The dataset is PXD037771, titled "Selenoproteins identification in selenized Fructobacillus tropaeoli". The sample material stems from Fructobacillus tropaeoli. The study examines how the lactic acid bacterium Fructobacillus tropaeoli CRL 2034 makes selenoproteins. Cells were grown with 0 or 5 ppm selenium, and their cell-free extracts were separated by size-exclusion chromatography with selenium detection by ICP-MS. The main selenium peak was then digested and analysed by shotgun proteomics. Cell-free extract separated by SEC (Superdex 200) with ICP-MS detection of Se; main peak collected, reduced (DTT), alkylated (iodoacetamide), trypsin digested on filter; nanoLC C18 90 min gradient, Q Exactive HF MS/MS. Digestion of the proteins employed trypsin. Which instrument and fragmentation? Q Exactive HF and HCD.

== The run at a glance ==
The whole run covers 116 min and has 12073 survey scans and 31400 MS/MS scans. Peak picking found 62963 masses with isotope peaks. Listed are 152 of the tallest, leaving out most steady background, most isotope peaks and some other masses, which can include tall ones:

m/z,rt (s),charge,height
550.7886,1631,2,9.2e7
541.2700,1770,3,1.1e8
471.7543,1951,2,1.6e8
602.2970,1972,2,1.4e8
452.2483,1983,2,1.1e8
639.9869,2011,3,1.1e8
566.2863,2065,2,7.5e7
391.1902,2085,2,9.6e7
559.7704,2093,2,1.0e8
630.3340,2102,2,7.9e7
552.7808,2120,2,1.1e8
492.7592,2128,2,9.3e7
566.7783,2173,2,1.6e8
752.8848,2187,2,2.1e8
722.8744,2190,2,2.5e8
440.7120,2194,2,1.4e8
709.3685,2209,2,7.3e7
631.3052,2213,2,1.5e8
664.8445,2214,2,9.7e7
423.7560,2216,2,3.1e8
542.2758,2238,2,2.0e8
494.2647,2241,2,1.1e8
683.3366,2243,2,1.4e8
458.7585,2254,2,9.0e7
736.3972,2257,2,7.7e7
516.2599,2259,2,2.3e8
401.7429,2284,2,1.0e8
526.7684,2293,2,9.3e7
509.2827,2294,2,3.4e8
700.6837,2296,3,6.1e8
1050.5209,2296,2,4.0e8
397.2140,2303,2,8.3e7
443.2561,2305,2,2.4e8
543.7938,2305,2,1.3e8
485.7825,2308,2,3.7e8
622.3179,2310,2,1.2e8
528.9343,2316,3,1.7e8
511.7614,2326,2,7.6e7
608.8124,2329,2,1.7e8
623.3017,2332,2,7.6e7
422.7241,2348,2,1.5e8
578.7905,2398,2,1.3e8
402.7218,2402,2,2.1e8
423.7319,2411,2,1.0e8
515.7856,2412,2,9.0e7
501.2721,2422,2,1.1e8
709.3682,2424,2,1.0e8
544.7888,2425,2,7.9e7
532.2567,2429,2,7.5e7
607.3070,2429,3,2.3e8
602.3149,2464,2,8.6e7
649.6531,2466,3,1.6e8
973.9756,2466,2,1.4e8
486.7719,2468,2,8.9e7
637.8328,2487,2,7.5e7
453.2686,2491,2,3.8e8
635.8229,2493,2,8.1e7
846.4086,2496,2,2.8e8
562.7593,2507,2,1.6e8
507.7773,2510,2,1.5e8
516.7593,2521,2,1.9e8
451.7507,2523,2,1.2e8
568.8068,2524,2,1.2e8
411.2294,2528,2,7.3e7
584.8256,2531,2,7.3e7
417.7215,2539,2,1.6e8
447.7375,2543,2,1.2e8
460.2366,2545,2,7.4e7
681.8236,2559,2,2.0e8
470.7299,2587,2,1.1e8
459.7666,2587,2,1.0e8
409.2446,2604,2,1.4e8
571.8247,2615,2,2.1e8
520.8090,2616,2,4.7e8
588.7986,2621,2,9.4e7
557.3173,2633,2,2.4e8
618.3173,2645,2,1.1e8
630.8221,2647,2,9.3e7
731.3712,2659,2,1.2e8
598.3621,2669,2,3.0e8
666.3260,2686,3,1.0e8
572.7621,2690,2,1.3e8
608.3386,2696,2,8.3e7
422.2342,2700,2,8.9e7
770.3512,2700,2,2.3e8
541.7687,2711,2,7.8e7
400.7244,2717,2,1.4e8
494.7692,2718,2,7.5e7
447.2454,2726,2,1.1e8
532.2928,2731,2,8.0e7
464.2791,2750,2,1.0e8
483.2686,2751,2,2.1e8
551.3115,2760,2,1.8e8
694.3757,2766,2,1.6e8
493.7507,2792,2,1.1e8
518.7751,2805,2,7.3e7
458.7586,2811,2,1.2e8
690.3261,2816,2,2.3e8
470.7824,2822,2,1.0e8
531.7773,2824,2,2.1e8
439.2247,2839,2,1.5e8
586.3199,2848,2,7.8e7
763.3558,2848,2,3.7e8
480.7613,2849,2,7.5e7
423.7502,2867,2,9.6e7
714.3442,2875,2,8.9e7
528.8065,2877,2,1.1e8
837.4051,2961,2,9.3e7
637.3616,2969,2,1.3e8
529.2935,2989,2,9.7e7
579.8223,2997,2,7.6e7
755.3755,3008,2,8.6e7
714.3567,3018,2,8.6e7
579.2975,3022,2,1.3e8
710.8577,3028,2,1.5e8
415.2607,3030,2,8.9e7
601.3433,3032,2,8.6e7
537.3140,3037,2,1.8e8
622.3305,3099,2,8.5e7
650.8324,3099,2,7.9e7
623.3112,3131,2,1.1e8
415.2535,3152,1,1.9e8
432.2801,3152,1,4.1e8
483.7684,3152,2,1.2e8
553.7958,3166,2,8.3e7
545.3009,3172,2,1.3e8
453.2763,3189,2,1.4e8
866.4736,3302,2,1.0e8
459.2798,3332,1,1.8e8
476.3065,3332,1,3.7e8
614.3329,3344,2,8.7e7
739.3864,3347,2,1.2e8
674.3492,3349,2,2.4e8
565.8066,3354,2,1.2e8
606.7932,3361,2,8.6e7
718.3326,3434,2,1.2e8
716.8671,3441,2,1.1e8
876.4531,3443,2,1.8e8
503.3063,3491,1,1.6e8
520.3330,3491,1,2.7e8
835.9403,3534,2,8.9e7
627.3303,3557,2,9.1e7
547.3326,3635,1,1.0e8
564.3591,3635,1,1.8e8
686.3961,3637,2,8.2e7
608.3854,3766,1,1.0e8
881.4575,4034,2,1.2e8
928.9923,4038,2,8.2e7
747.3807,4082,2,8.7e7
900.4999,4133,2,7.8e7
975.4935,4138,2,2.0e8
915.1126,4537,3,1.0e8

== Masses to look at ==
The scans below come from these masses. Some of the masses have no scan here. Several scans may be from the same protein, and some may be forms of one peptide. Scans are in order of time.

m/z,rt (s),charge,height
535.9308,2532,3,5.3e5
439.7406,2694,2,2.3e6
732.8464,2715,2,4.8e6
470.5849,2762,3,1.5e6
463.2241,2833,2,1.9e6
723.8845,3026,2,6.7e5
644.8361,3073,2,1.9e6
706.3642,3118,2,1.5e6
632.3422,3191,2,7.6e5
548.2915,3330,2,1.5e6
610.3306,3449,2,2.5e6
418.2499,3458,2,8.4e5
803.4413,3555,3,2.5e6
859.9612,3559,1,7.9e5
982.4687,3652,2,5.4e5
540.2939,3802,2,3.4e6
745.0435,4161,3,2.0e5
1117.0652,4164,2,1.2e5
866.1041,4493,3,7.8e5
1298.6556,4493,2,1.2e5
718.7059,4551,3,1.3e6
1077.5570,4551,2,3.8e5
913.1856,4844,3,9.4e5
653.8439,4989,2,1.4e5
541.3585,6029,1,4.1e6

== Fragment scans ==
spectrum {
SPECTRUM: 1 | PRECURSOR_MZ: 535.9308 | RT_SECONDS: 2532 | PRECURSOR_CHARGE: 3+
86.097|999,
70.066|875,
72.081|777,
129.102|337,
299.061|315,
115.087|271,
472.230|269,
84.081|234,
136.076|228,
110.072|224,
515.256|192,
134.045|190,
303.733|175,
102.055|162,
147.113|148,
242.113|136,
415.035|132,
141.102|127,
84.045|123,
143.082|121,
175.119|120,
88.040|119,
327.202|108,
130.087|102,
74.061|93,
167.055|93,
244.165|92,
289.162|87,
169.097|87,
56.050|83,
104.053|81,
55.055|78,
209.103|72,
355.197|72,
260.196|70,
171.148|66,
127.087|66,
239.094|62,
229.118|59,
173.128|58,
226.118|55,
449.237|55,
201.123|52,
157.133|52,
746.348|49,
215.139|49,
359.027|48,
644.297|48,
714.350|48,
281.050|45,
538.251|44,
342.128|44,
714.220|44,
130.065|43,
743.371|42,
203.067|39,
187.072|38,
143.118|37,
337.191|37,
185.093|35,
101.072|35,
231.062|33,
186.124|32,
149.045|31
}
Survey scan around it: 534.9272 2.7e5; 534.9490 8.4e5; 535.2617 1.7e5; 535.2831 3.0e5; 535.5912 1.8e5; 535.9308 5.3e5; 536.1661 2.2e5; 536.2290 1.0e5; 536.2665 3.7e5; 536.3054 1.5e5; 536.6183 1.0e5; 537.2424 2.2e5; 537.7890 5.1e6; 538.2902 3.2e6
Potential peptides: not identified

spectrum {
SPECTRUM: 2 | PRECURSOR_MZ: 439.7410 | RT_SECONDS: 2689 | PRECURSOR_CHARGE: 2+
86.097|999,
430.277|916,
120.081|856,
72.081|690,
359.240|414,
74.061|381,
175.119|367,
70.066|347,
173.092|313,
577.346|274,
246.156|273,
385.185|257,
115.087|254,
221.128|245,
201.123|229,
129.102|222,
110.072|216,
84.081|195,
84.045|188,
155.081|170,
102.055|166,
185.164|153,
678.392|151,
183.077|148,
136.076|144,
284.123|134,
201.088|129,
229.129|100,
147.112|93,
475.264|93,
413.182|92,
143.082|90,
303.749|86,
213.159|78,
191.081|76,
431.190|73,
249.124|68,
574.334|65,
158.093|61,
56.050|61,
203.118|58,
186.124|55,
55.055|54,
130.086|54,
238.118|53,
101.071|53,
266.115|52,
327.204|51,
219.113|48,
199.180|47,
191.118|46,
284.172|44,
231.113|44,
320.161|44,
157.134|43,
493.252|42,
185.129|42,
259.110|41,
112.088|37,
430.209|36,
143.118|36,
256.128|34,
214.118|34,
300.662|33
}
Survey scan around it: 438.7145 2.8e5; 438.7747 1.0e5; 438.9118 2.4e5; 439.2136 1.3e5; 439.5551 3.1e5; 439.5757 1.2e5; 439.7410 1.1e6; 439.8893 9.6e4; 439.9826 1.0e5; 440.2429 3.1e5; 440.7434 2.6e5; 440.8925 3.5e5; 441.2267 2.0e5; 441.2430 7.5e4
Potential peptides:
- EATFAIAR (0.99)
Protein: Acid sugar phosphatase (FTRO_0100020, A0A3F3HGW2)
Identified fragments: {"immonium T": 74.061, "immonium E-H2O": 84.045, "immonium L/I": 86.097, "a1": 102.055, "immonium R-NH3": 112.088, "immonium F": 120.081, "AI-CO internal": 157.134, "y1-NH3": 158.093, "a2": 173.092, "y1": 175.119, "b2-H2O": 183.077, "AI internal": 185.129, "FA-CO internal": 191.118, "b2": 201.088, "FA internal": 219.113, "TF-CO internal": 221.128, "y2-NH3": 229.129, "TF-H2O internal": 231.113, "y2": 246.156, "TF internal": 249.124, "b3-H2O": 284.123, "ATF internal": 320.161, "y3": 359.240, "y4": 430.277, "b4-H2O": 431.190, "y5": 577.346, "y6": 678.392}

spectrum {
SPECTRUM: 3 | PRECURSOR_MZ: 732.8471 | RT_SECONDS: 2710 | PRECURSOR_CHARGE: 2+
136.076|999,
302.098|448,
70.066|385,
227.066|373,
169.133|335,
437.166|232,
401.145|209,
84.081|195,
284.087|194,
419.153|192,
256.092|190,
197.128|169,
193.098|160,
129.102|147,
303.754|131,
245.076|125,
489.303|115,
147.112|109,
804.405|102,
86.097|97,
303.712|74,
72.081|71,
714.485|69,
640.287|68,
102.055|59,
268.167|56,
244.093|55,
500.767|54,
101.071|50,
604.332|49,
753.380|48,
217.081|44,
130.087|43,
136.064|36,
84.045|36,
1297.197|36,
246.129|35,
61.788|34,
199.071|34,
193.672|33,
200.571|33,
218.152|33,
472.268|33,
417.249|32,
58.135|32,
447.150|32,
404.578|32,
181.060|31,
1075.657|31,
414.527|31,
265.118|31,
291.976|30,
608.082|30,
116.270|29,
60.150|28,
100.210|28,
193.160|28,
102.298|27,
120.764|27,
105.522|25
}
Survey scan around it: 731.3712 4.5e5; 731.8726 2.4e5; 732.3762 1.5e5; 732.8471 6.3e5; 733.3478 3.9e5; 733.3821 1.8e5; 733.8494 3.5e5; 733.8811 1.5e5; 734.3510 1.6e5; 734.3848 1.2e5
Potential peptides:
- EDGYPVAEDQLTK (0.99)
Protein: Glycosyltransferase involved in cell wall bisynthesis (WcaA) (R53137_KAKDMLNK_00795, A0ABM9MUD7)
Identified fragments: {"immonium P": 70.066, "immonium V": 72.081, "immonium E-H2O": 84.045, "immonium K-NH3": 84.081, "immonium L/I": 86.097, "immonium Q": 101.071, "a1": 102.055, "y1-H2O": 129.102, "y1-NH3": 130.087, "immonium Y": 136.076, "y1": 147.112, "PV-CO internal": 169.133, "PV internal": 197.128, "a2": 217.081, "b2-H2O": 227.066, "DQ internal": 244.093, "b2": 245.076, "PVA internal": 268.167, "b3-H2O": 284.087, "b3": 302.098, "b4-H2O": 447.150, "y4": 489.303, "y9²⁺": 500.767, "y5": 604.332, "y7": 804.405}

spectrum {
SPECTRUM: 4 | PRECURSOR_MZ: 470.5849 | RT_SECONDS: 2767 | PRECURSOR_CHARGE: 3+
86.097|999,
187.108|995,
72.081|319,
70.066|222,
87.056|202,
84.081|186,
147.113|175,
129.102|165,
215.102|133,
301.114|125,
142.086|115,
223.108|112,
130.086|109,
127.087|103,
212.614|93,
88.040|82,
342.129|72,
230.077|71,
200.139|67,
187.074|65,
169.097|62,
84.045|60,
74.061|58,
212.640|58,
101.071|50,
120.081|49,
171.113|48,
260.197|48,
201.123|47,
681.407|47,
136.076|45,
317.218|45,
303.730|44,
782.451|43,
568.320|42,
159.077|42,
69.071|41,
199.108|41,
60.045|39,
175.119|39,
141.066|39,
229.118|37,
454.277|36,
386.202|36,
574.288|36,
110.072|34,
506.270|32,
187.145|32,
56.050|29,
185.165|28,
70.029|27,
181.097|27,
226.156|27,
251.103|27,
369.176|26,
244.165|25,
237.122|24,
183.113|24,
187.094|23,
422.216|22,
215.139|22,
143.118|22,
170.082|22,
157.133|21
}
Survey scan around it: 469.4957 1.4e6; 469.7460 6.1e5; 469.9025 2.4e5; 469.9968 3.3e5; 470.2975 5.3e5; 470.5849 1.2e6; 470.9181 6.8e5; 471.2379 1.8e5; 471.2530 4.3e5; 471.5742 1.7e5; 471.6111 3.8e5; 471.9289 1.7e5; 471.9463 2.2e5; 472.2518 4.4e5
Potential peptides:
- DVADNLTINHGIK (0.99)
Protein: Acid sugar phosphatase (FTRO_0100020, A0A3F3HGW2)
Identified fragments: {"immonium V": 72.081, "y1²⁺": 74.061, "immonium K-NH3": 84.081, "immonium L/I": 86.097, "immonium N": 87.056, "a1": 88.040, "immonium H": 110.072, "y1-H2O": 129.102, "y1-NH3": 130.086, "VA-CO internal": 143.118, "y1": 147.113, "VA internal": 171.113, "a2": 187.108, "LT-CO internal": 187.145, "b2": 215.102, "LT internal": 215.139, "DN internal": 230.077, "y2": 260.197, "ADN internal": 301.114, "y3": 317.218, "INHG internal": 422.216, "y4": 454.277, "y5": 568.320, "y6": 681.407, "y7": 782.451}

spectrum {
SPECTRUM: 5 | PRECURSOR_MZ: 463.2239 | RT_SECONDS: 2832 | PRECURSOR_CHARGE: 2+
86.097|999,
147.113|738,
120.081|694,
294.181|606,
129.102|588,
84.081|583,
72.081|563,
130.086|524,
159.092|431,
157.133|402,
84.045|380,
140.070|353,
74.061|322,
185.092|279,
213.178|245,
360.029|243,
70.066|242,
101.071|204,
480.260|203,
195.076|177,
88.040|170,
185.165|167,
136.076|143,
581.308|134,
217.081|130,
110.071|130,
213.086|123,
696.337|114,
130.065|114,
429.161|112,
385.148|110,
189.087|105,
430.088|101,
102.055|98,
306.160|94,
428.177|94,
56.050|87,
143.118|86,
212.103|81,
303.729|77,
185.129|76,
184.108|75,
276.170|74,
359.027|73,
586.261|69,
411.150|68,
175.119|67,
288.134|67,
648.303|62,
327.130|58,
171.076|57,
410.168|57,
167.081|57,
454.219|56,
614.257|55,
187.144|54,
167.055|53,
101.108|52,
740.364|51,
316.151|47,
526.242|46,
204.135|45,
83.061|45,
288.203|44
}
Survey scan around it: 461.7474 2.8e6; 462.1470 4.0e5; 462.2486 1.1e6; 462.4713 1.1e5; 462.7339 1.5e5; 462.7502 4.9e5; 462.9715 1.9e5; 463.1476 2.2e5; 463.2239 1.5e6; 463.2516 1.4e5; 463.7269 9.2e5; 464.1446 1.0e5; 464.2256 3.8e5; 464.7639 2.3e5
Potential peptides:
- QTDTWFK (0.99)
Protein: Glycosyltransferase involved in cell wall bisynthesis (WcaA) (R53137_KAKDMLNK_00795, A0ABM9MUD7)
Identified fragments: {"immonium T": 74.061, "immonium Q-NH3": 84.045, "immonium K-NH3": 84.081, "immonium D": 88.040, "a1": 101.071, "immonium K": 101.108, "immonium F": 120.081, "y1-H2O": 129.102, "y1-NH3": 130.086, "y1": 147.113, "immonium W": 159.092, "b2-H2O": 212.103, "b2-NH3": 213.086, "y2-H2O": 276.170, "y2": 294.181, "b3-H2O": 327.130, "b4-H2O": 428.177, "b4-NH3": 429.161, "parent-H2O²⁺": 454.219, "y3": 480.260, "y4": 581.308, "b5-H2O": 614.257, "y5": 696.337}

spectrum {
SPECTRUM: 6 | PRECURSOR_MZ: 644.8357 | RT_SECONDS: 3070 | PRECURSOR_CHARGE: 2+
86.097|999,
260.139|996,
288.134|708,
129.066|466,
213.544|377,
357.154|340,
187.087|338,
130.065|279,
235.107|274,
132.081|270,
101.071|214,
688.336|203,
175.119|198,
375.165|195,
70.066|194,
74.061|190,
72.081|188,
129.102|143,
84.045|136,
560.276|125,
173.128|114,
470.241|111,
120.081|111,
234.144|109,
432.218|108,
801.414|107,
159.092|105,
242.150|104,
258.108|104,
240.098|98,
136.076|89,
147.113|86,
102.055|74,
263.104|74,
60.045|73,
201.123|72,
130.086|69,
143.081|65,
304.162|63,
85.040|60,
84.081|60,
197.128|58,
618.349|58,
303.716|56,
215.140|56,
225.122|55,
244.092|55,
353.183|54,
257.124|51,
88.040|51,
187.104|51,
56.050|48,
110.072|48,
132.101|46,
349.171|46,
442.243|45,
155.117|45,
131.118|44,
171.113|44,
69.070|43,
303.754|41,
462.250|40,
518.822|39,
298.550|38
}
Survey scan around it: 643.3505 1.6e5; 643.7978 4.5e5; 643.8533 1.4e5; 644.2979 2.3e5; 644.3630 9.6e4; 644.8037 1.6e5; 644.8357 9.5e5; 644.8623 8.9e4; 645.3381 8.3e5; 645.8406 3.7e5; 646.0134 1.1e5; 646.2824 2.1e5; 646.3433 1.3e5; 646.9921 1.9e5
Potential peptides:
- TWSIIQQQER (0.99)
Protein: Glycosyltransferase involved in cell wall bisynthesis (WcaA) (R53137_KAKDMLNK_00795, A0ABM9MUD7)
Identified fragments: {"immonium S": 60.045, "a1": 74.061, "immonium E-H2O": 84.045, "immonium L/I": 86.097, "immonium Q": 101.071, "immonium E": 102.055, "immonium W": 159.092, "SI-CO internal": 173.128, "y1": 175.119, "SI internal": 201.123, "QE-H2O internal": 240.098, "IQ internal": 242.150, "QQ internal": 257.124, "QE internal": 258.108, "a2": 260.139, "b2": 288.134, "y2": 304.162, "b3-H2O": 357.154, "b3": 375.165, "y3": 432.218, "b4-H2O": 470.241, "y4": 560.276, "y5": 688.336, "y6": 801.414}

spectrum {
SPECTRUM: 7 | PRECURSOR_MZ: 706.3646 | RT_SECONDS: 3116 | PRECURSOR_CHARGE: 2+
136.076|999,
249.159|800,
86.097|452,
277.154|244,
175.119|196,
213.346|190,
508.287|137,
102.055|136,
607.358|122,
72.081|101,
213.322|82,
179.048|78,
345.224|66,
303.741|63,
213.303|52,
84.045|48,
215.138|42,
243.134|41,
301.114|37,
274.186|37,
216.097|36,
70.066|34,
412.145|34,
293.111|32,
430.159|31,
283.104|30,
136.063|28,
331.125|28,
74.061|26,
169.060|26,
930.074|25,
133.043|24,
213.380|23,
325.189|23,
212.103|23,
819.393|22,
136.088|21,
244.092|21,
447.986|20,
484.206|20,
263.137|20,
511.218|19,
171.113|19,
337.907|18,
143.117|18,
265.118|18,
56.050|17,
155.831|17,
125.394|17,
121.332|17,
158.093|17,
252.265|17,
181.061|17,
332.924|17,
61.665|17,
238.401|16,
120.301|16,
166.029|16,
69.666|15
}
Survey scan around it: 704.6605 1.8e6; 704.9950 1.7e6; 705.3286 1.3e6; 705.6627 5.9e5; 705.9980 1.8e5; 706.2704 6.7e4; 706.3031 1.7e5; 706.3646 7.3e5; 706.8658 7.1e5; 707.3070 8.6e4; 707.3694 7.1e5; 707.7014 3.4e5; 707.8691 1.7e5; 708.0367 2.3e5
Potential peptides:
- YLEGNEVVYAVR (0.99)
Protein: Glycosyltransferase involved in cell wall bisynthesis (WcaA) (R53137_KAKDMLNK_00795, A0ABM9MUD7)
Identified fragments: {"immonium V": 72.081, "immonium E-H2O": 84.045, "immonium L/I": 86.097, "immonium E": 102.055, "immonium Y": 136.076, "AV-CO internal": 143.117, "y1-NH3": 158.093, "AV internal": 171.113, "y1": 175.119, "LE-CO internal": 215.138, "NE-CO internal": 216.097, "LE internal": 243.134, "NE internal": 244.092, "a2": 249.159, "VY internal": 263.137, "y2": 274.186, "b2": 277.154, "EGN-H2O internal": 283.104, "EGN internal": 301.114, "y3": 345.224, "EGNE internal": 430.159, "y4": 508.287, "y5": 607.358}

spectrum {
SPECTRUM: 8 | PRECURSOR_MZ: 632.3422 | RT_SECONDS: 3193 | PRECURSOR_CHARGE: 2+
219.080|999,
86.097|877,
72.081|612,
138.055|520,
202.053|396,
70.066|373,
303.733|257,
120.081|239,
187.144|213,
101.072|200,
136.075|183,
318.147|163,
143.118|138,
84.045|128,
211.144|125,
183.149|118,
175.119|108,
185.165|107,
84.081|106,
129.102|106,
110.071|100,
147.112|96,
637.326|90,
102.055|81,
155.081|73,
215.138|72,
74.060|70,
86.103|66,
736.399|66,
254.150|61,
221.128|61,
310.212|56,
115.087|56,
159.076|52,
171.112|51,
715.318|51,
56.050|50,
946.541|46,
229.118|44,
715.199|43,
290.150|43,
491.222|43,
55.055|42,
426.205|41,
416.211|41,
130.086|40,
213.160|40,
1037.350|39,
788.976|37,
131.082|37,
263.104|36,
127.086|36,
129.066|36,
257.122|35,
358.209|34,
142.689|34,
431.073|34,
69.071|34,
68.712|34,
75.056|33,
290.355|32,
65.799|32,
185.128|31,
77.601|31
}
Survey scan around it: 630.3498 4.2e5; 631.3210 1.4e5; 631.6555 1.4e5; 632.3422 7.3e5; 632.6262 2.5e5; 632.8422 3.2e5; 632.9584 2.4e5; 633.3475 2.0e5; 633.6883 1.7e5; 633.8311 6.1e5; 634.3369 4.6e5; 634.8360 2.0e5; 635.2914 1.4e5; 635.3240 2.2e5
Potential peptides:
- AM[+15.9949]VPLVGFQSAK (0.90)
Protein: Glycosyltransferase involved in cell wall bisynthesis (WcaA) (R53137_KAKDMLNK_00795, A0ABM9MUD7)
Identified fragments: {"immonium P": 70.066, "immonium V": 72.081, "immonium Q-NH3": 84.045, "immonium K-NH3": 84.081, "immonium L/I": 86.097, "immonium Q": 101.072, "immonium F": 120.081, "y1-H2O": 129.102, "y1-NH3": 130.086, "SA-CO internal": 131.082, "y1": 147.112, "b2-CH4SO": 155.081, "SA internal": 159.076, "PL-CO internal": 183.149, "LV-CO internal": 185.165, "PL internal": 211.144, "LV internal": 213.160, "b2": 219.080, "b3-CH4SO": 254.150, "a3": 290.150, "VPL internal": 310.212, "b3": 318.147, "y4-NH3": 416.211, "y6": 637.326, "y7": 736.399, "y9": 946.541}

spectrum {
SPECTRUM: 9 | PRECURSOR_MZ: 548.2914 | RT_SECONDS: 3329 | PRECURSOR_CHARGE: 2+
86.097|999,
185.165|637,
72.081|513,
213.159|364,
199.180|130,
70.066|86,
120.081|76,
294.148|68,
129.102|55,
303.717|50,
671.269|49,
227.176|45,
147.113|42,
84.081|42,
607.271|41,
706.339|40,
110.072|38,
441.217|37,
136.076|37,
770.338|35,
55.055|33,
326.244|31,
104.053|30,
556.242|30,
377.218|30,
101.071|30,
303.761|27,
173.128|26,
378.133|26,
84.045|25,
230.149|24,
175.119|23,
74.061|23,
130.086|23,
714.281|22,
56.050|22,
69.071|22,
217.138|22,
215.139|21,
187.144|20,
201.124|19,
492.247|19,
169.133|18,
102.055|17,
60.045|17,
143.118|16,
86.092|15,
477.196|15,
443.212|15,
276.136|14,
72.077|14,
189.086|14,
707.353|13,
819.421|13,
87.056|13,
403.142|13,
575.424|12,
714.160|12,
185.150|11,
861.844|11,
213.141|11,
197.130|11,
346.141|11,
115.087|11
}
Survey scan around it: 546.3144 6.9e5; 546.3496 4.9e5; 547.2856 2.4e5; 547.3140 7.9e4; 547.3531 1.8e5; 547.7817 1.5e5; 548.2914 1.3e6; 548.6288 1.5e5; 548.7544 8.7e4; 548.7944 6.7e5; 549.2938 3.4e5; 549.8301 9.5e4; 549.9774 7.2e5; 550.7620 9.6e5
Potential peptides:
- VLIVDDFM[+15.9949]K (0.99)
Protein: Pur operon repressor (FTRO_0030550, A0A3F3GYM1)
Identified fragments: {"immonium V": 72.081, "immonium K-NH3": 84.081, "immonium L/I": 86.097, "immonium M": 104.053, "immonium F": 120.081, "y1-H2O": 129.102, "y1-NH3": 130.086, "y1": 147.113, "a2": 185.165, "LI-CO internal": 199.180, "b2": 213.159, "LI internal": 227.176, "y2-CH4SO": 230.149, "y2-H2O": 276.136, "y2": 294.148, "b3": 326.244, "y3-CH4SO": 377.218, "y3": 441.217, "IVDD internal": 443.212, "VDDF internal": 477.196, "y4-CH4SO": 492.247, "y4": 556.242, "y5-CH4SO": 607.271, "y5": 671.269, "y6-CH4SO": 706.339, "y6": 770.338, "y7-CH4SO": 819.421}

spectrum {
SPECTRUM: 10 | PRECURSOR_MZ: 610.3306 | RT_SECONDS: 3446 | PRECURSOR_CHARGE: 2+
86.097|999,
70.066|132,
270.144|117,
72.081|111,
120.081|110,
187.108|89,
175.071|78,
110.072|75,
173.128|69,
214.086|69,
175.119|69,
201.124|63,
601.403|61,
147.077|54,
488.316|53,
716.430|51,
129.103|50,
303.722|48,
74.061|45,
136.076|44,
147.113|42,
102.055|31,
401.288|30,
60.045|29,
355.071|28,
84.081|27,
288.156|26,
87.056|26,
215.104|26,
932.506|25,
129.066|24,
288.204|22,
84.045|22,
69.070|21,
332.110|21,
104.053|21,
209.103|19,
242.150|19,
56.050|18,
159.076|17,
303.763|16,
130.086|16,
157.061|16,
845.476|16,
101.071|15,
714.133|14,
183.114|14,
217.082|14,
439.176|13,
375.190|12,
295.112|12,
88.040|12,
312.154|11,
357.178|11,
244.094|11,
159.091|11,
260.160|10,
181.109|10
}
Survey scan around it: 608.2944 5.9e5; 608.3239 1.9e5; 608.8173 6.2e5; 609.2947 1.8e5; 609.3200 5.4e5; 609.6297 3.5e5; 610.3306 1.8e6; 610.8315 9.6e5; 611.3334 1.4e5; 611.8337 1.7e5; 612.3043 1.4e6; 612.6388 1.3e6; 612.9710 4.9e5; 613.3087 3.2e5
Potential peptides:
- SSISEDLSIIR (0.99)
Protein: Pur operon repressor (FTRO_0030550, A0A3F3GYM1)
Identified fragments: {"a1": 60.045, "immonium E-H2O": 84.045, "immonium L/I": 86.097, "immonium D": 88.040, "immonium E": 102.055, "a2": 147.077, "b2-H2O": 157.061, "SI-CO internal": 173.128, "b2": 175.071, "y1": 175.119, "SI-H2O internal": 183.114, "SI internal": 201.124, "SE internal": 217.082, "a3": 260.160, "b3-H2O": 270.144, "b3": 288.156, "y2": 288.204, "SED internal": 332.110, "b4-H2O": 357.178, "b4": 375.190, "y3": 401.288, "y4": 488.316, "y5": 601.403, "y6": 716.430, "y7": 845.476, "y8": 932.506}

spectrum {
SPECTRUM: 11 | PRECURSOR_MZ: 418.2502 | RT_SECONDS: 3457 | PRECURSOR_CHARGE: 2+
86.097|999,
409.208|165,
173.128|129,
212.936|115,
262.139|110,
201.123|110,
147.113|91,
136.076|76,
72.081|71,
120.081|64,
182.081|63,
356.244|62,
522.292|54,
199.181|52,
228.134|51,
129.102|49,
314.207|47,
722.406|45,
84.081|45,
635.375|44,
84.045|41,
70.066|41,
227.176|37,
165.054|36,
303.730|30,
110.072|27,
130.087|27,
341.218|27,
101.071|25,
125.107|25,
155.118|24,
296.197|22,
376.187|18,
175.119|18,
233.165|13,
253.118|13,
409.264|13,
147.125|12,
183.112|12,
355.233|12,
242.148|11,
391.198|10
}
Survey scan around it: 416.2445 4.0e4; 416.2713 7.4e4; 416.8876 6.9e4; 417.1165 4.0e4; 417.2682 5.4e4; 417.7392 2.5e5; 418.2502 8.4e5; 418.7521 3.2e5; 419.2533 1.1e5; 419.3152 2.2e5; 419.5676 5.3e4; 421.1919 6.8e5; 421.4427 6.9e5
Potential peptides:
- LSLIFDK (0.99)
Protein: Dihydrolipoamide dehydrogenase (E3) component of pyruvate/2-oxoglutarate dehydrogenase complex or glutathione oxidoreductase (Lpd) (R53137_KAKDMLNK_00437, A0ABN9YMI7)
Identified fragments: {"immonium K-NH3": 84.081, "immonium L/I": 86.097, "immonium F": 120.081, "y1-H2O": 129.102, "y1-NH3": 130.087, "y1": 147.113, "a2": 173.128, "b2-H2O": 183.112, "LI-CO internal": 199.181, "b2": 201.123, "LI internal": 227.176, "y2": 262.139, "b3-H2O": 296.197, "b3": 314.207, "IFD internal": 376.187, "y3-H2O": 391.198, "y3": 409.208, "y4": 522.292, "y5": 635.375, "y6": 722.406}

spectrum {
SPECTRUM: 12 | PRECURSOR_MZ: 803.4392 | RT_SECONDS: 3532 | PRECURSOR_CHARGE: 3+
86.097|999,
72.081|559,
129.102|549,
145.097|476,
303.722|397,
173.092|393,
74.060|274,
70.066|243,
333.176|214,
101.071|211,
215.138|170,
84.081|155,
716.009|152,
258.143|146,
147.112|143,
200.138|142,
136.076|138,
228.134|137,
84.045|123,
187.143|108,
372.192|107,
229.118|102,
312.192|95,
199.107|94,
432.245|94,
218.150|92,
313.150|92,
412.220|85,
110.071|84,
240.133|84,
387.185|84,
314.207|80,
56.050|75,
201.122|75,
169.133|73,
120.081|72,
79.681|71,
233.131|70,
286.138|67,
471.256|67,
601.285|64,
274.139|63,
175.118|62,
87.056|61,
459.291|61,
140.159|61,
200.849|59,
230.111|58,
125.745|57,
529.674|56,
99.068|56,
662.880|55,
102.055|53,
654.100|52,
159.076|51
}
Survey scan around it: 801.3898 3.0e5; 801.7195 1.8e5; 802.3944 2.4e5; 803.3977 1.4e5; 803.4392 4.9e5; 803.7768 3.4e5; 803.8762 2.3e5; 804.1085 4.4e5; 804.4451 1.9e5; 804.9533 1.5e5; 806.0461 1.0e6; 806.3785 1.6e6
Potential peptides:
- TATGVEPTIIAKPEAPIMEGALAK (0.60)
Protein: Acid sugar phosphatase (FTRO_0100020, A0A3F3HGW2), if the peptide is right
Identified fragments: {"immonium P": 70.066, "immonium V": 72.081, "y1²⁺": 74.060, "immonium E-H2O": 84.045, "immonium K-NH3": 84.081, "immonium L/I": 86.097, "immonium E": 102.055, "y1-H2O": 129.102, "a2": 145.097, "y1": 147.112, "TG internal": 159.076, "b2": 173.092, "TI-CO internal": 187.143, "PT internal": 199.107, "y2-H2O": 200.138, "y2-NH3": 201.122, "TI internal": 215.138, "y2": 218.150, "VE internal": 229.118, "TGV-H2O internal": 240.133, "TGV internal": 258.143, "b3": 274.139, "GVE internal": 286.138, "PTI internal": 312.192, "b4-H2O": 313.150, "y3-NH3": 314.207, "TGVE internal": 387.185, "b5-H2O": 412.220, "y5": 459.291}

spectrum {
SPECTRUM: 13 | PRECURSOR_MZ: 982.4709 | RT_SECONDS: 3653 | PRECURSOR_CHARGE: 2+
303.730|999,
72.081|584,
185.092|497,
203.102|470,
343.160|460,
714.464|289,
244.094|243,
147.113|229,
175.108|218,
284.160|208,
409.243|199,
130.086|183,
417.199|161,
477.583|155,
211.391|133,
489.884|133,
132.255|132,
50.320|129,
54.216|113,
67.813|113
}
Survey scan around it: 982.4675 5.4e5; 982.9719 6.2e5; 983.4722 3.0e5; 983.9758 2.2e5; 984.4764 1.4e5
Potential peptides:
- TTVDQVYTSAMATADYVK (0.60)
Protein: Acid sugar phosphatase (FTRO_0100020, A0A3F3HGW2), if the peptide is right
Identified fragments: {"immonium V": 72.081, "y1-NH3": 130.086, "y1": 147.113, "a2": 175.108, "b2-H2O": 185.092, "b2": 203.102, "DQ internal": 244.094, "b3-H2O": 284.160, "VDQ internal": 343.160, "y3": 409.243, "b4": 417.199}

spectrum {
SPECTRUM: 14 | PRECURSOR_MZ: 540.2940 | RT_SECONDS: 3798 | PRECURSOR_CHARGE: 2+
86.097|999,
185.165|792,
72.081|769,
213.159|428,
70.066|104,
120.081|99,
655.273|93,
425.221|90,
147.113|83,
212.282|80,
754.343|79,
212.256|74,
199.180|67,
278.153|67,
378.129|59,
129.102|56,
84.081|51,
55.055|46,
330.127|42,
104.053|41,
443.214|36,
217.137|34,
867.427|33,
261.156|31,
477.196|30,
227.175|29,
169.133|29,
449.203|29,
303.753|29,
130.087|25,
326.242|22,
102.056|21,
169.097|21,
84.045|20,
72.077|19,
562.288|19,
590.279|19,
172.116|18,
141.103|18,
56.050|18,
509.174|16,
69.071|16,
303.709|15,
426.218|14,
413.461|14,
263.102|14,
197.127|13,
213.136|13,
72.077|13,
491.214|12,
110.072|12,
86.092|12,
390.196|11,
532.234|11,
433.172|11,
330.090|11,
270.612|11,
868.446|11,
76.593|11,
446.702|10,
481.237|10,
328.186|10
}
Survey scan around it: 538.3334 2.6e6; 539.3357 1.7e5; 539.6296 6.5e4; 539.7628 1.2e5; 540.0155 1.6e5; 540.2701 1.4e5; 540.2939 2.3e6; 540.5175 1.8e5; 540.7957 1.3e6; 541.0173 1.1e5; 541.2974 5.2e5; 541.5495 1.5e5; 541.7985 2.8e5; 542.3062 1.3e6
Against scan 9, this peptide measures about 15.99 Da lighter. Shared peaks include scan 9's b2, b3 and y1. Shifted by that mass: scan 9's y2 to 278.153, y3 to 425.221, y5 to 655.273, y6 to 754.343.
Potential peptides:
- VLIVDDFMK (0.99)
Protein: Pur operon repressor (FTRO_0030550, A0A3F3GYM1)
Identified fragments: {"immonium V": 72.081, "immonium K-NH3": 84.081, "immonium L/I": 86.097, "immonium M": 104.053, "immonium F": 120.081, "y1-H2O": 129.102, "y1-NH3": 130.087, "y1": 147.113, "a2": 185.165, "LI-CO internal": 199.180, "b2": 213.159, "LI internal": 227.175, "DF internal": 263.102, "y2": 278.153, "b3": 326.242, "IVD internal": 328.186, "VDD internal": 330.127, "DDF internal": 378.129, "y3": 425.221, "IVDD internal": 443.214, "VDDF internal": 477.196, "y5": 655.273, "y6": 754.343, "y7": 867.427}

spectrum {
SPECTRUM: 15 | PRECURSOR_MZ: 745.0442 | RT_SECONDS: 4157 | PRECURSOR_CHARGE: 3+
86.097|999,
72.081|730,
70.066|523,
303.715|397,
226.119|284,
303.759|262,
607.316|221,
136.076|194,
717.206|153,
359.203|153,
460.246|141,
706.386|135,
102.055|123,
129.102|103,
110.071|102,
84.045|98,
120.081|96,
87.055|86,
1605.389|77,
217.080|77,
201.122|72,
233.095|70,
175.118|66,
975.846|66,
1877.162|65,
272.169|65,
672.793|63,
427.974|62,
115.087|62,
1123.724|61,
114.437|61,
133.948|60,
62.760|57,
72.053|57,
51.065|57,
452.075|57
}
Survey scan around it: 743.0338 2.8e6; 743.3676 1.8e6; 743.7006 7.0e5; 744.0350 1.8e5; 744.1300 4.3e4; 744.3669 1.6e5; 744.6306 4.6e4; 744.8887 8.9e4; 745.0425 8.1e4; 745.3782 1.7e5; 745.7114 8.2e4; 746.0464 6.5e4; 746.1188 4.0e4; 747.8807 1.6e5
Potential peptides:
- GDNDGPIVYPAISEVVFTSPR (0.90)
Protein: Dihydrolipoamide dehydrogenase (E3) component of pyruvate/2-oxoglutarate dehydrogenase complex or glutathione oxidoreductase (Lpd) (R53137_KAKDMLNK_00437, A0ABN9YMI7)
Identified fragments: {"immonium P": 70.066, "immonium V": 72.081, "immonium E-H2O": 84.045, "immonium L/I": 86.097, "immonium N": 87.055, "immonium E": 102.055, "immonium F": 120.081, "immonium Y": 136.076, "y1": 175.118, "IS internal": 201.122, "SE internal": 217.080, "y2": 272.169, "y3": 359.203, "y4": 460.246, "y5": 607.316, "y6": 706.386}

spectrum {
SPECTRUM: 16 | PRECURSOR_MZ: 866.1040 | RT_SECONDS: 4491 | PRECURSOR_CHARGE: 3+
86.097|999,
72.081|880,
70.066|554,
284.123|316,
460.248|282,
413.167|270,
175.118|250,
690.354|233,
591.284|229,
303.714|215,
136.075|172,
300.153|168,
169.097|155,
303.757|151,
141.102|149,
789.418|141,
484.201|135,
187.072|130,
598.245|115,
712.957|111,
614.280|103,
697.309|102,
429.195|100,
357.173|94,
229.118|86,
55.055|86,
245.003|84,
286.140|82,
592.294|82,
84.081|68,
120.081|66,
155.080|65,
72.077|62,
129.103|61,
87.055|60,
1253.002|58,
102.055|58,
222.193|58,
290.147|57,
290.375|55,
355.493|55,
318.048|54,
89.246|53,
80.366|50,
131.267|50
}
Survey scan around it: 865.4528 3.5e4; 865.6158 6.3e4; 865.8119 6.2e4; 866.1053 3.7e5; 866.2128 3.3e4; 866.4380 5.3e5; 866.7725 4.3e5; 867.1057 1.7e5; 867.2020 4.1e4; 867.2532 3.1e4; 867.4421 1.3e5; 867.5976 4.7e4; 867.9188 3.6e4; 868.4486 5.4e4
Potential peptides:
- DALENAGIDLVPADEANVVVMGLDR (0.90)
Protein: Acid sugar phosphatase (FTRO_0100020, A0A3F3HGW2)
Identified fragments: {"immonium P": 70.066, "immonium V": 72.081, "immonium L/I": 86.097, "immonium N": 87.055, "immonium E": 102.055, "PA-CO internal": 141.102, "PA internal": 169.097, "y1": 175.118, "b2": 187.072, "ID internal": 229.118, "PAD internal": 284.123, "GID internal": 286.140, "y2": 290.147, "b3": 300.153, "LEN internal": 357.173, "PADE internal": 413.167, "b4": 429.195, "y4": 460.248, "PADEA internal": 484.201, "y5": 591.284, "PADEAN internal": 598.245, "b6": 614.280, "y6": 690.354, "y7": 789.418}

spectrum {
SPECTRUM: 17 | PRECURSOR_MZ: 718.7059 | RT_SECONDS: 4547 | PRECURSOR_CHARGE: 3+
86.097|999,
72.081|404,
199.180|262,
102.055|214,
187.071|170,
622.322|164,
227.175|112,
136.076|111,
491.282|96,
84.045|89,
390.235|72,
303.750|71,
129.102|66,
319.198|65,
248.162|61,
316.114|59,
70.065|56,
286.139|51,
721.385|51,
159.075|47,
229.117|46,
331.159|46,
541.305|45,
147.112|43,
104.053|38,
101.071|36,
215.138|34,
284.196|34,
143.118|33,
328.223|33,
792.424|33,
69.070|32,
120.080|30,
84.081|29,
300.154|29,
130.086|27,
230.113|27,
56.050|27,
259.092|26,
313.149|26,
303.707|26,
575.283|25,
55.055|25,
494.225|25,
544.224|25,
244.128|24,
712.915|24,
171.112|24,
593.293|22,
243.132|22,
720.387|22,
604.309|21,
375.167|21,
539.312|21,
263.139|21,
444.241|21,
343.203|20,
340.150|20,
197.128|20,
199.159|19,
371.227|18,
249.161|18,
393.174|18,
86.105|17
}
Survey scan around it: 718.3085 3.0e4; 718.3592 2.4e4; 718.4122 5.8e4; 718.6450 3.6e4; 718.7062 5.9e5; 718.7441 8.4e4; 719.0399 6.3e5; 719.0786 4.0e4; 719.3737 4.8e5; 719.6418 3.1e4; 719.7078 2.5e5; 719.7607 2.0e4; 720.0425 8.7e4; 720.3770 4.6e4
Potential peptides:
- LITTQYVGEEIDAVMTAATK (0.99)
Protein: Pur operon repressor (FTRO_0030550, A0A3F3GYM1)
Identified fragments: {"immonium V": 72.081, "immonium E-H2O": 84.045, "immonium K-NH3": 84.081, "immonium L/I": 86.097, "immonium Q": 101.071, "immonium E": 102.055, "immonium M": 104.053, "y1-H2O": 129.102, "y1-NH3": 130.086, "immonium Y": 136.076, "AV-CO internal": 143.118, "y1": 147.112, "GE-CO internal": 159.075, "AV internal": 171.112, "GE internal": 187.071, "IT-H2O internal": 197.128, "a2": 199.180, "IT internal": 215.138, "b2": 227.175, "ID internal": 229.117, "TQ internal": 230.113, "EI internal": 243.132, "TAA internal": 244.128, "y2": 248.162, "EE internal": 259.092, "YV internal": 263.139, "VGE internal": 286.139, "IDA internal": 300.154, "TTQ-H2O internal": 313.149, "GEE internal": 316.114, "y3": 319.198, "b3": 328.223, "TTQ internal": 331.159, "MTAA internal": 375.167, "y4": 390.235, "TQY internal": 393.174, "ITTQ internal": 444.241, "y5": 491.282, "TTQY internal": 494.225, "b5-H2O": 539.312, "y6-H2O": 604.309, "y6": 622.322, "b6": 720.387, "y7": 721.385, "y8": 792.424}

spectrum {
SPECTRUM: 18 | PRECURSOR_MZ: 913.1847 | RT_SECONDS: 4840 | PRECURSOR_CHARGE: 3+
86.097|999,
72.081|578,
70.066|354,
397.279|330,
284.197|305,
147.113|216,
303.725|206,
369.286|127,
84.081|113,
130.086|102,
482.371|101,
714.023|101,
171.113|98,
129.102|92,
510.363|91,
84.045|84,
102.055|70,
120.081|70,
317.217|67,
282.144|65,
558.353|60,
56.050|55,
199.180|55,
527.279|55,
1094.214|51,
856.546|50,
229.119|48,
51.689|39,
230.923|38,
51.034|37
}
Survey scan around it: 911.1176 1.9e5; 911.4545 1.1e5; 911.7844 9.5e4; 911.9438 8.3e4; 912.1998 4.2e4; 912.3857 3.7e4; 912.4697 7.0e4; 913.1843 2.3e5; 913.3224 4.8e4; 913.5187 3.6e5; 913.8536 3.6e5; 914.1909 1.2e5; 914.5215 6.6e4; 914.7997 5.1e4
Potential peptides:
- LGLILPAYNEEEVLPTTLNVLQGIK (0.90)
Protein: Glycosyltransferase involved in cell wall bisynthesis (WcaA) (R53137_KAKDMLNK_00795, A0ABM9MUD7)
Identified fragments: {"immonium P": 70.066, "immonium V": 72.081, "immonium E-H2O": 84.045, "immonium K-NH3": 84.081, "immonium L/I": 86.097, "immonium E": 102.055, "y1-H2O": 129.102, "y1-NH3": 130.086, "y1": 147.113, "b2": 171.113, "EV internal": 229.119, "b3": 284.197, "y3": 317.217, "a4": 369.286, "b4": 397.279, "a5": 482.371, "b5": 510.363, "PTTLN internal": 527.279, "y5": 558.353}

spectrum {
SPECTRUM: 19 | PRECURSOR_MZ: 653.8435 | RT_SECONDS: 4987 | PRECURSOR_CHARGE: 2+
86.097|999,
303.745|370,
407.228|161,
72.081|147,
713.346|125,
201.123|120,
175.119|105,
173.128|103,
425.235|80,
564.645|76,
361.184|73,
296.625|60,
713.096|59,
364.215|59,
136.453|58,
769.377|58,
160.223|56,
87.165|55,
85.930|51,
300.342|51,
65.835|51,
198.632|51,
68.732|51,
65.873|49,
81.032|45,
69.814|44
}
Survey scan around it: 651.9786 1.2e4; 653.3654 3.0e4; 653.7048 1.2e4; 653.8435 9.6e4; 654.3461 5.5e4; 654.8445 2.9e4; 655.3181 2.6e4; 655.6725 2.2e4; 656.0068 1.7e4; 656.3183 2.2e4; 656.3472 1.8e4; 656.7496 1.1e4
Potential peptides:
- [-17.0265]-QLISLNFFADR (0.90)
Protein: Pur operon repressor (FTRO_0030550, A0A3F3GYM1)
Identified fragments: {"immonium L/I": 86.097, "IS-CO internal": 173.128, "y1": 175.119, "IS internal": 201.123, "y3": 361.184, "b4-H2O": 407.228, "b4": 425.235, "y6": 769.377}

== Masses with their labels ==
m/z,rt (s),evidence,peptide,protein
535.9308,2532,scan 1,unassigned,-
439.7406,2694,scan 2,EATFAIAR,Acid sugar phosphatase (A0A3F3HGW2)
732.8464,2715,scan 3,EDGYPVAEDQLTK,Glycosyltransferase involved in cell wall bisynthesis (WcaA) (A0ABM9MUD7)
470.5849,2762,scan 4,DVADNLTINHGIK,Acid sugar phosphatase (A0A3F3HGW2)
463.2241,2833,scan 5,QTDTWFK,Glycosyltransferase involved in cell wall bisynthesis (WcaA) (A0ABM9MUD7)
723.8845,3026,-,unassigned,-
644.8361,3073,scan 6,TWSIIQQQER,Glycosyltransferase involved in cell wall bisynthesis (WcaA) (A0ABM9MUD7)
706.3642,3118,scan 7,YLEGNEVVYAVR,Glycosyltransferase involved in cell wall bisynthesis (WcaA) (A0ABM9MUD7)
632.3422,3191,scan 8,AM[+15.9949]VPLVGFQSAK,Glycosyltransferase involved in cell wall bisynthesis (WcaA) (A0ABM9MUD7)
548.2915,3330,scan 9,VLIVDDFM[+15.9949]K,Pur operon repressor (A0A3F3GYM1)
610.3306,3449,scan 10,SSISEDLSIIR,Pur operon repressor (A0A3F3GYM1)
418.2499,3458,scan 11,LSLIFDK,Dihydrolipoamide dehydrogenase (E3) component of pyruvate/2-oxoglutarate dehydrogenase complex or glutathione oxidoreductase (Lpd) (A0ABN9YMI7)
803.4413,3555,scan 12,TATGVEPTIIAKPEAPIMEGALAK (uncertain),"Acid sugar phosphatase (A0A3F3HGW2), if the peptide is right"
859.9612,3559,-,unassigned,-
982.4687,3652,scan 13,TTVDQVYTSAMATADYVK (uncertain),"Acid sugar phosphatase (A0A3F3HGW2), if the peptide is right"
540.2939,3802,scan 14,VLIVDDFMK,Pur operon repressor (A0A3F3GYM1)
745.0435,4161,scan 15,GDNDGPIVYPAISEVVFTSPR,Dihydrolipoamide dehydrogenase (E3) component of pyruvate/2-oxoglutarate dehydrogenase complex or glutathione oxidoreductase (Lpd) (A0ABN9YMI7)
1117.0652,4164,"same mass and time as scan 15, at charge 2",GDNDGPIVYPAISEVVFTSPR,Dihydrolipoamide dehydrogenase (E3) component of pyruvate/2-oxoglutarate dehydrogenase complex or glutathione oxidoreductase (Lpd) (A0ABN9YMI7)
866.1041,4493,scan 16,DALENAGIDLVPADEANVVVMGLDR,Acid sugar phosphatase (A0A3F3HGW2)
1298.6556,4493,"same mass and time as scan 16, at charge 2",DALENAGIDLVPADEANVVVMGLDR,Acid sugar phosphatase (A0A3F3HGW2)
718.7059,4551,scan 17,LITTQYVGEEIDAVMTAATK,Pur operon repressor (A0A3F3GYM1)
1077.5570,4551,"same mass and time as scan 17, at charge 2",LITTQYVGEEIDAVMTAATK,Pur operon repressor (A0A3F3GYM1)
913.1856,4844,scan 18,LGLILPAYNEEEVLPTTLNVLQGIK,Glycosyltransferase involved in cell wall bisynthesis (WcaA) (A0ABM9MUD7)
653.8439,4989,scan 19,[-17.0265]-QLISLNFFADR,Pur operon repressor (A0A3F3GYM1)
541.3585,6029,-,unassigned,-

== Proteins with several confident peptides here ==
- Scans 2, 4 and 16: 3 peptides of Acid sugar phosphatase (FTRO_0100020, A0A3F3HGW2). These scans cover residues 52-64, 101-125 and 134-141 of its 257 residues. Scans 12 and 13 may belong here too.
- Scans 3, 5, 6, 7, 8 and 18: 6 peptides of Glycosyltransferase involved in cell wall bisynthesis (WcaA) (R53137_KAKDMLNK_00795, A0ABM9MUD7). These scans cover residues 10-34, 60-69, 124-135, 139-145, 193-204 and 317-329 of its 357 residues.
- Scans 9, 10, 14, 17 and 19: 4 peptides of Pur operon repressor (FTRO_0030550, A0A3F3GYM1). These scans cover residues 28-38, 44-54, 127-146 and 205-213 of its 283 residues.
- Scans 11 and 15: 2 peptides of Dihydrolipoamide dehydrogenase (E3) component of pyruvate/2-oxoglutarate dehydrogenase complex or glutathione oxidoreductase (Lpd) (R53137_KAKDMLNK_00437, A0ABN9YMI7). These scans cover residues 324-344 and 385-391 of its 447 residues.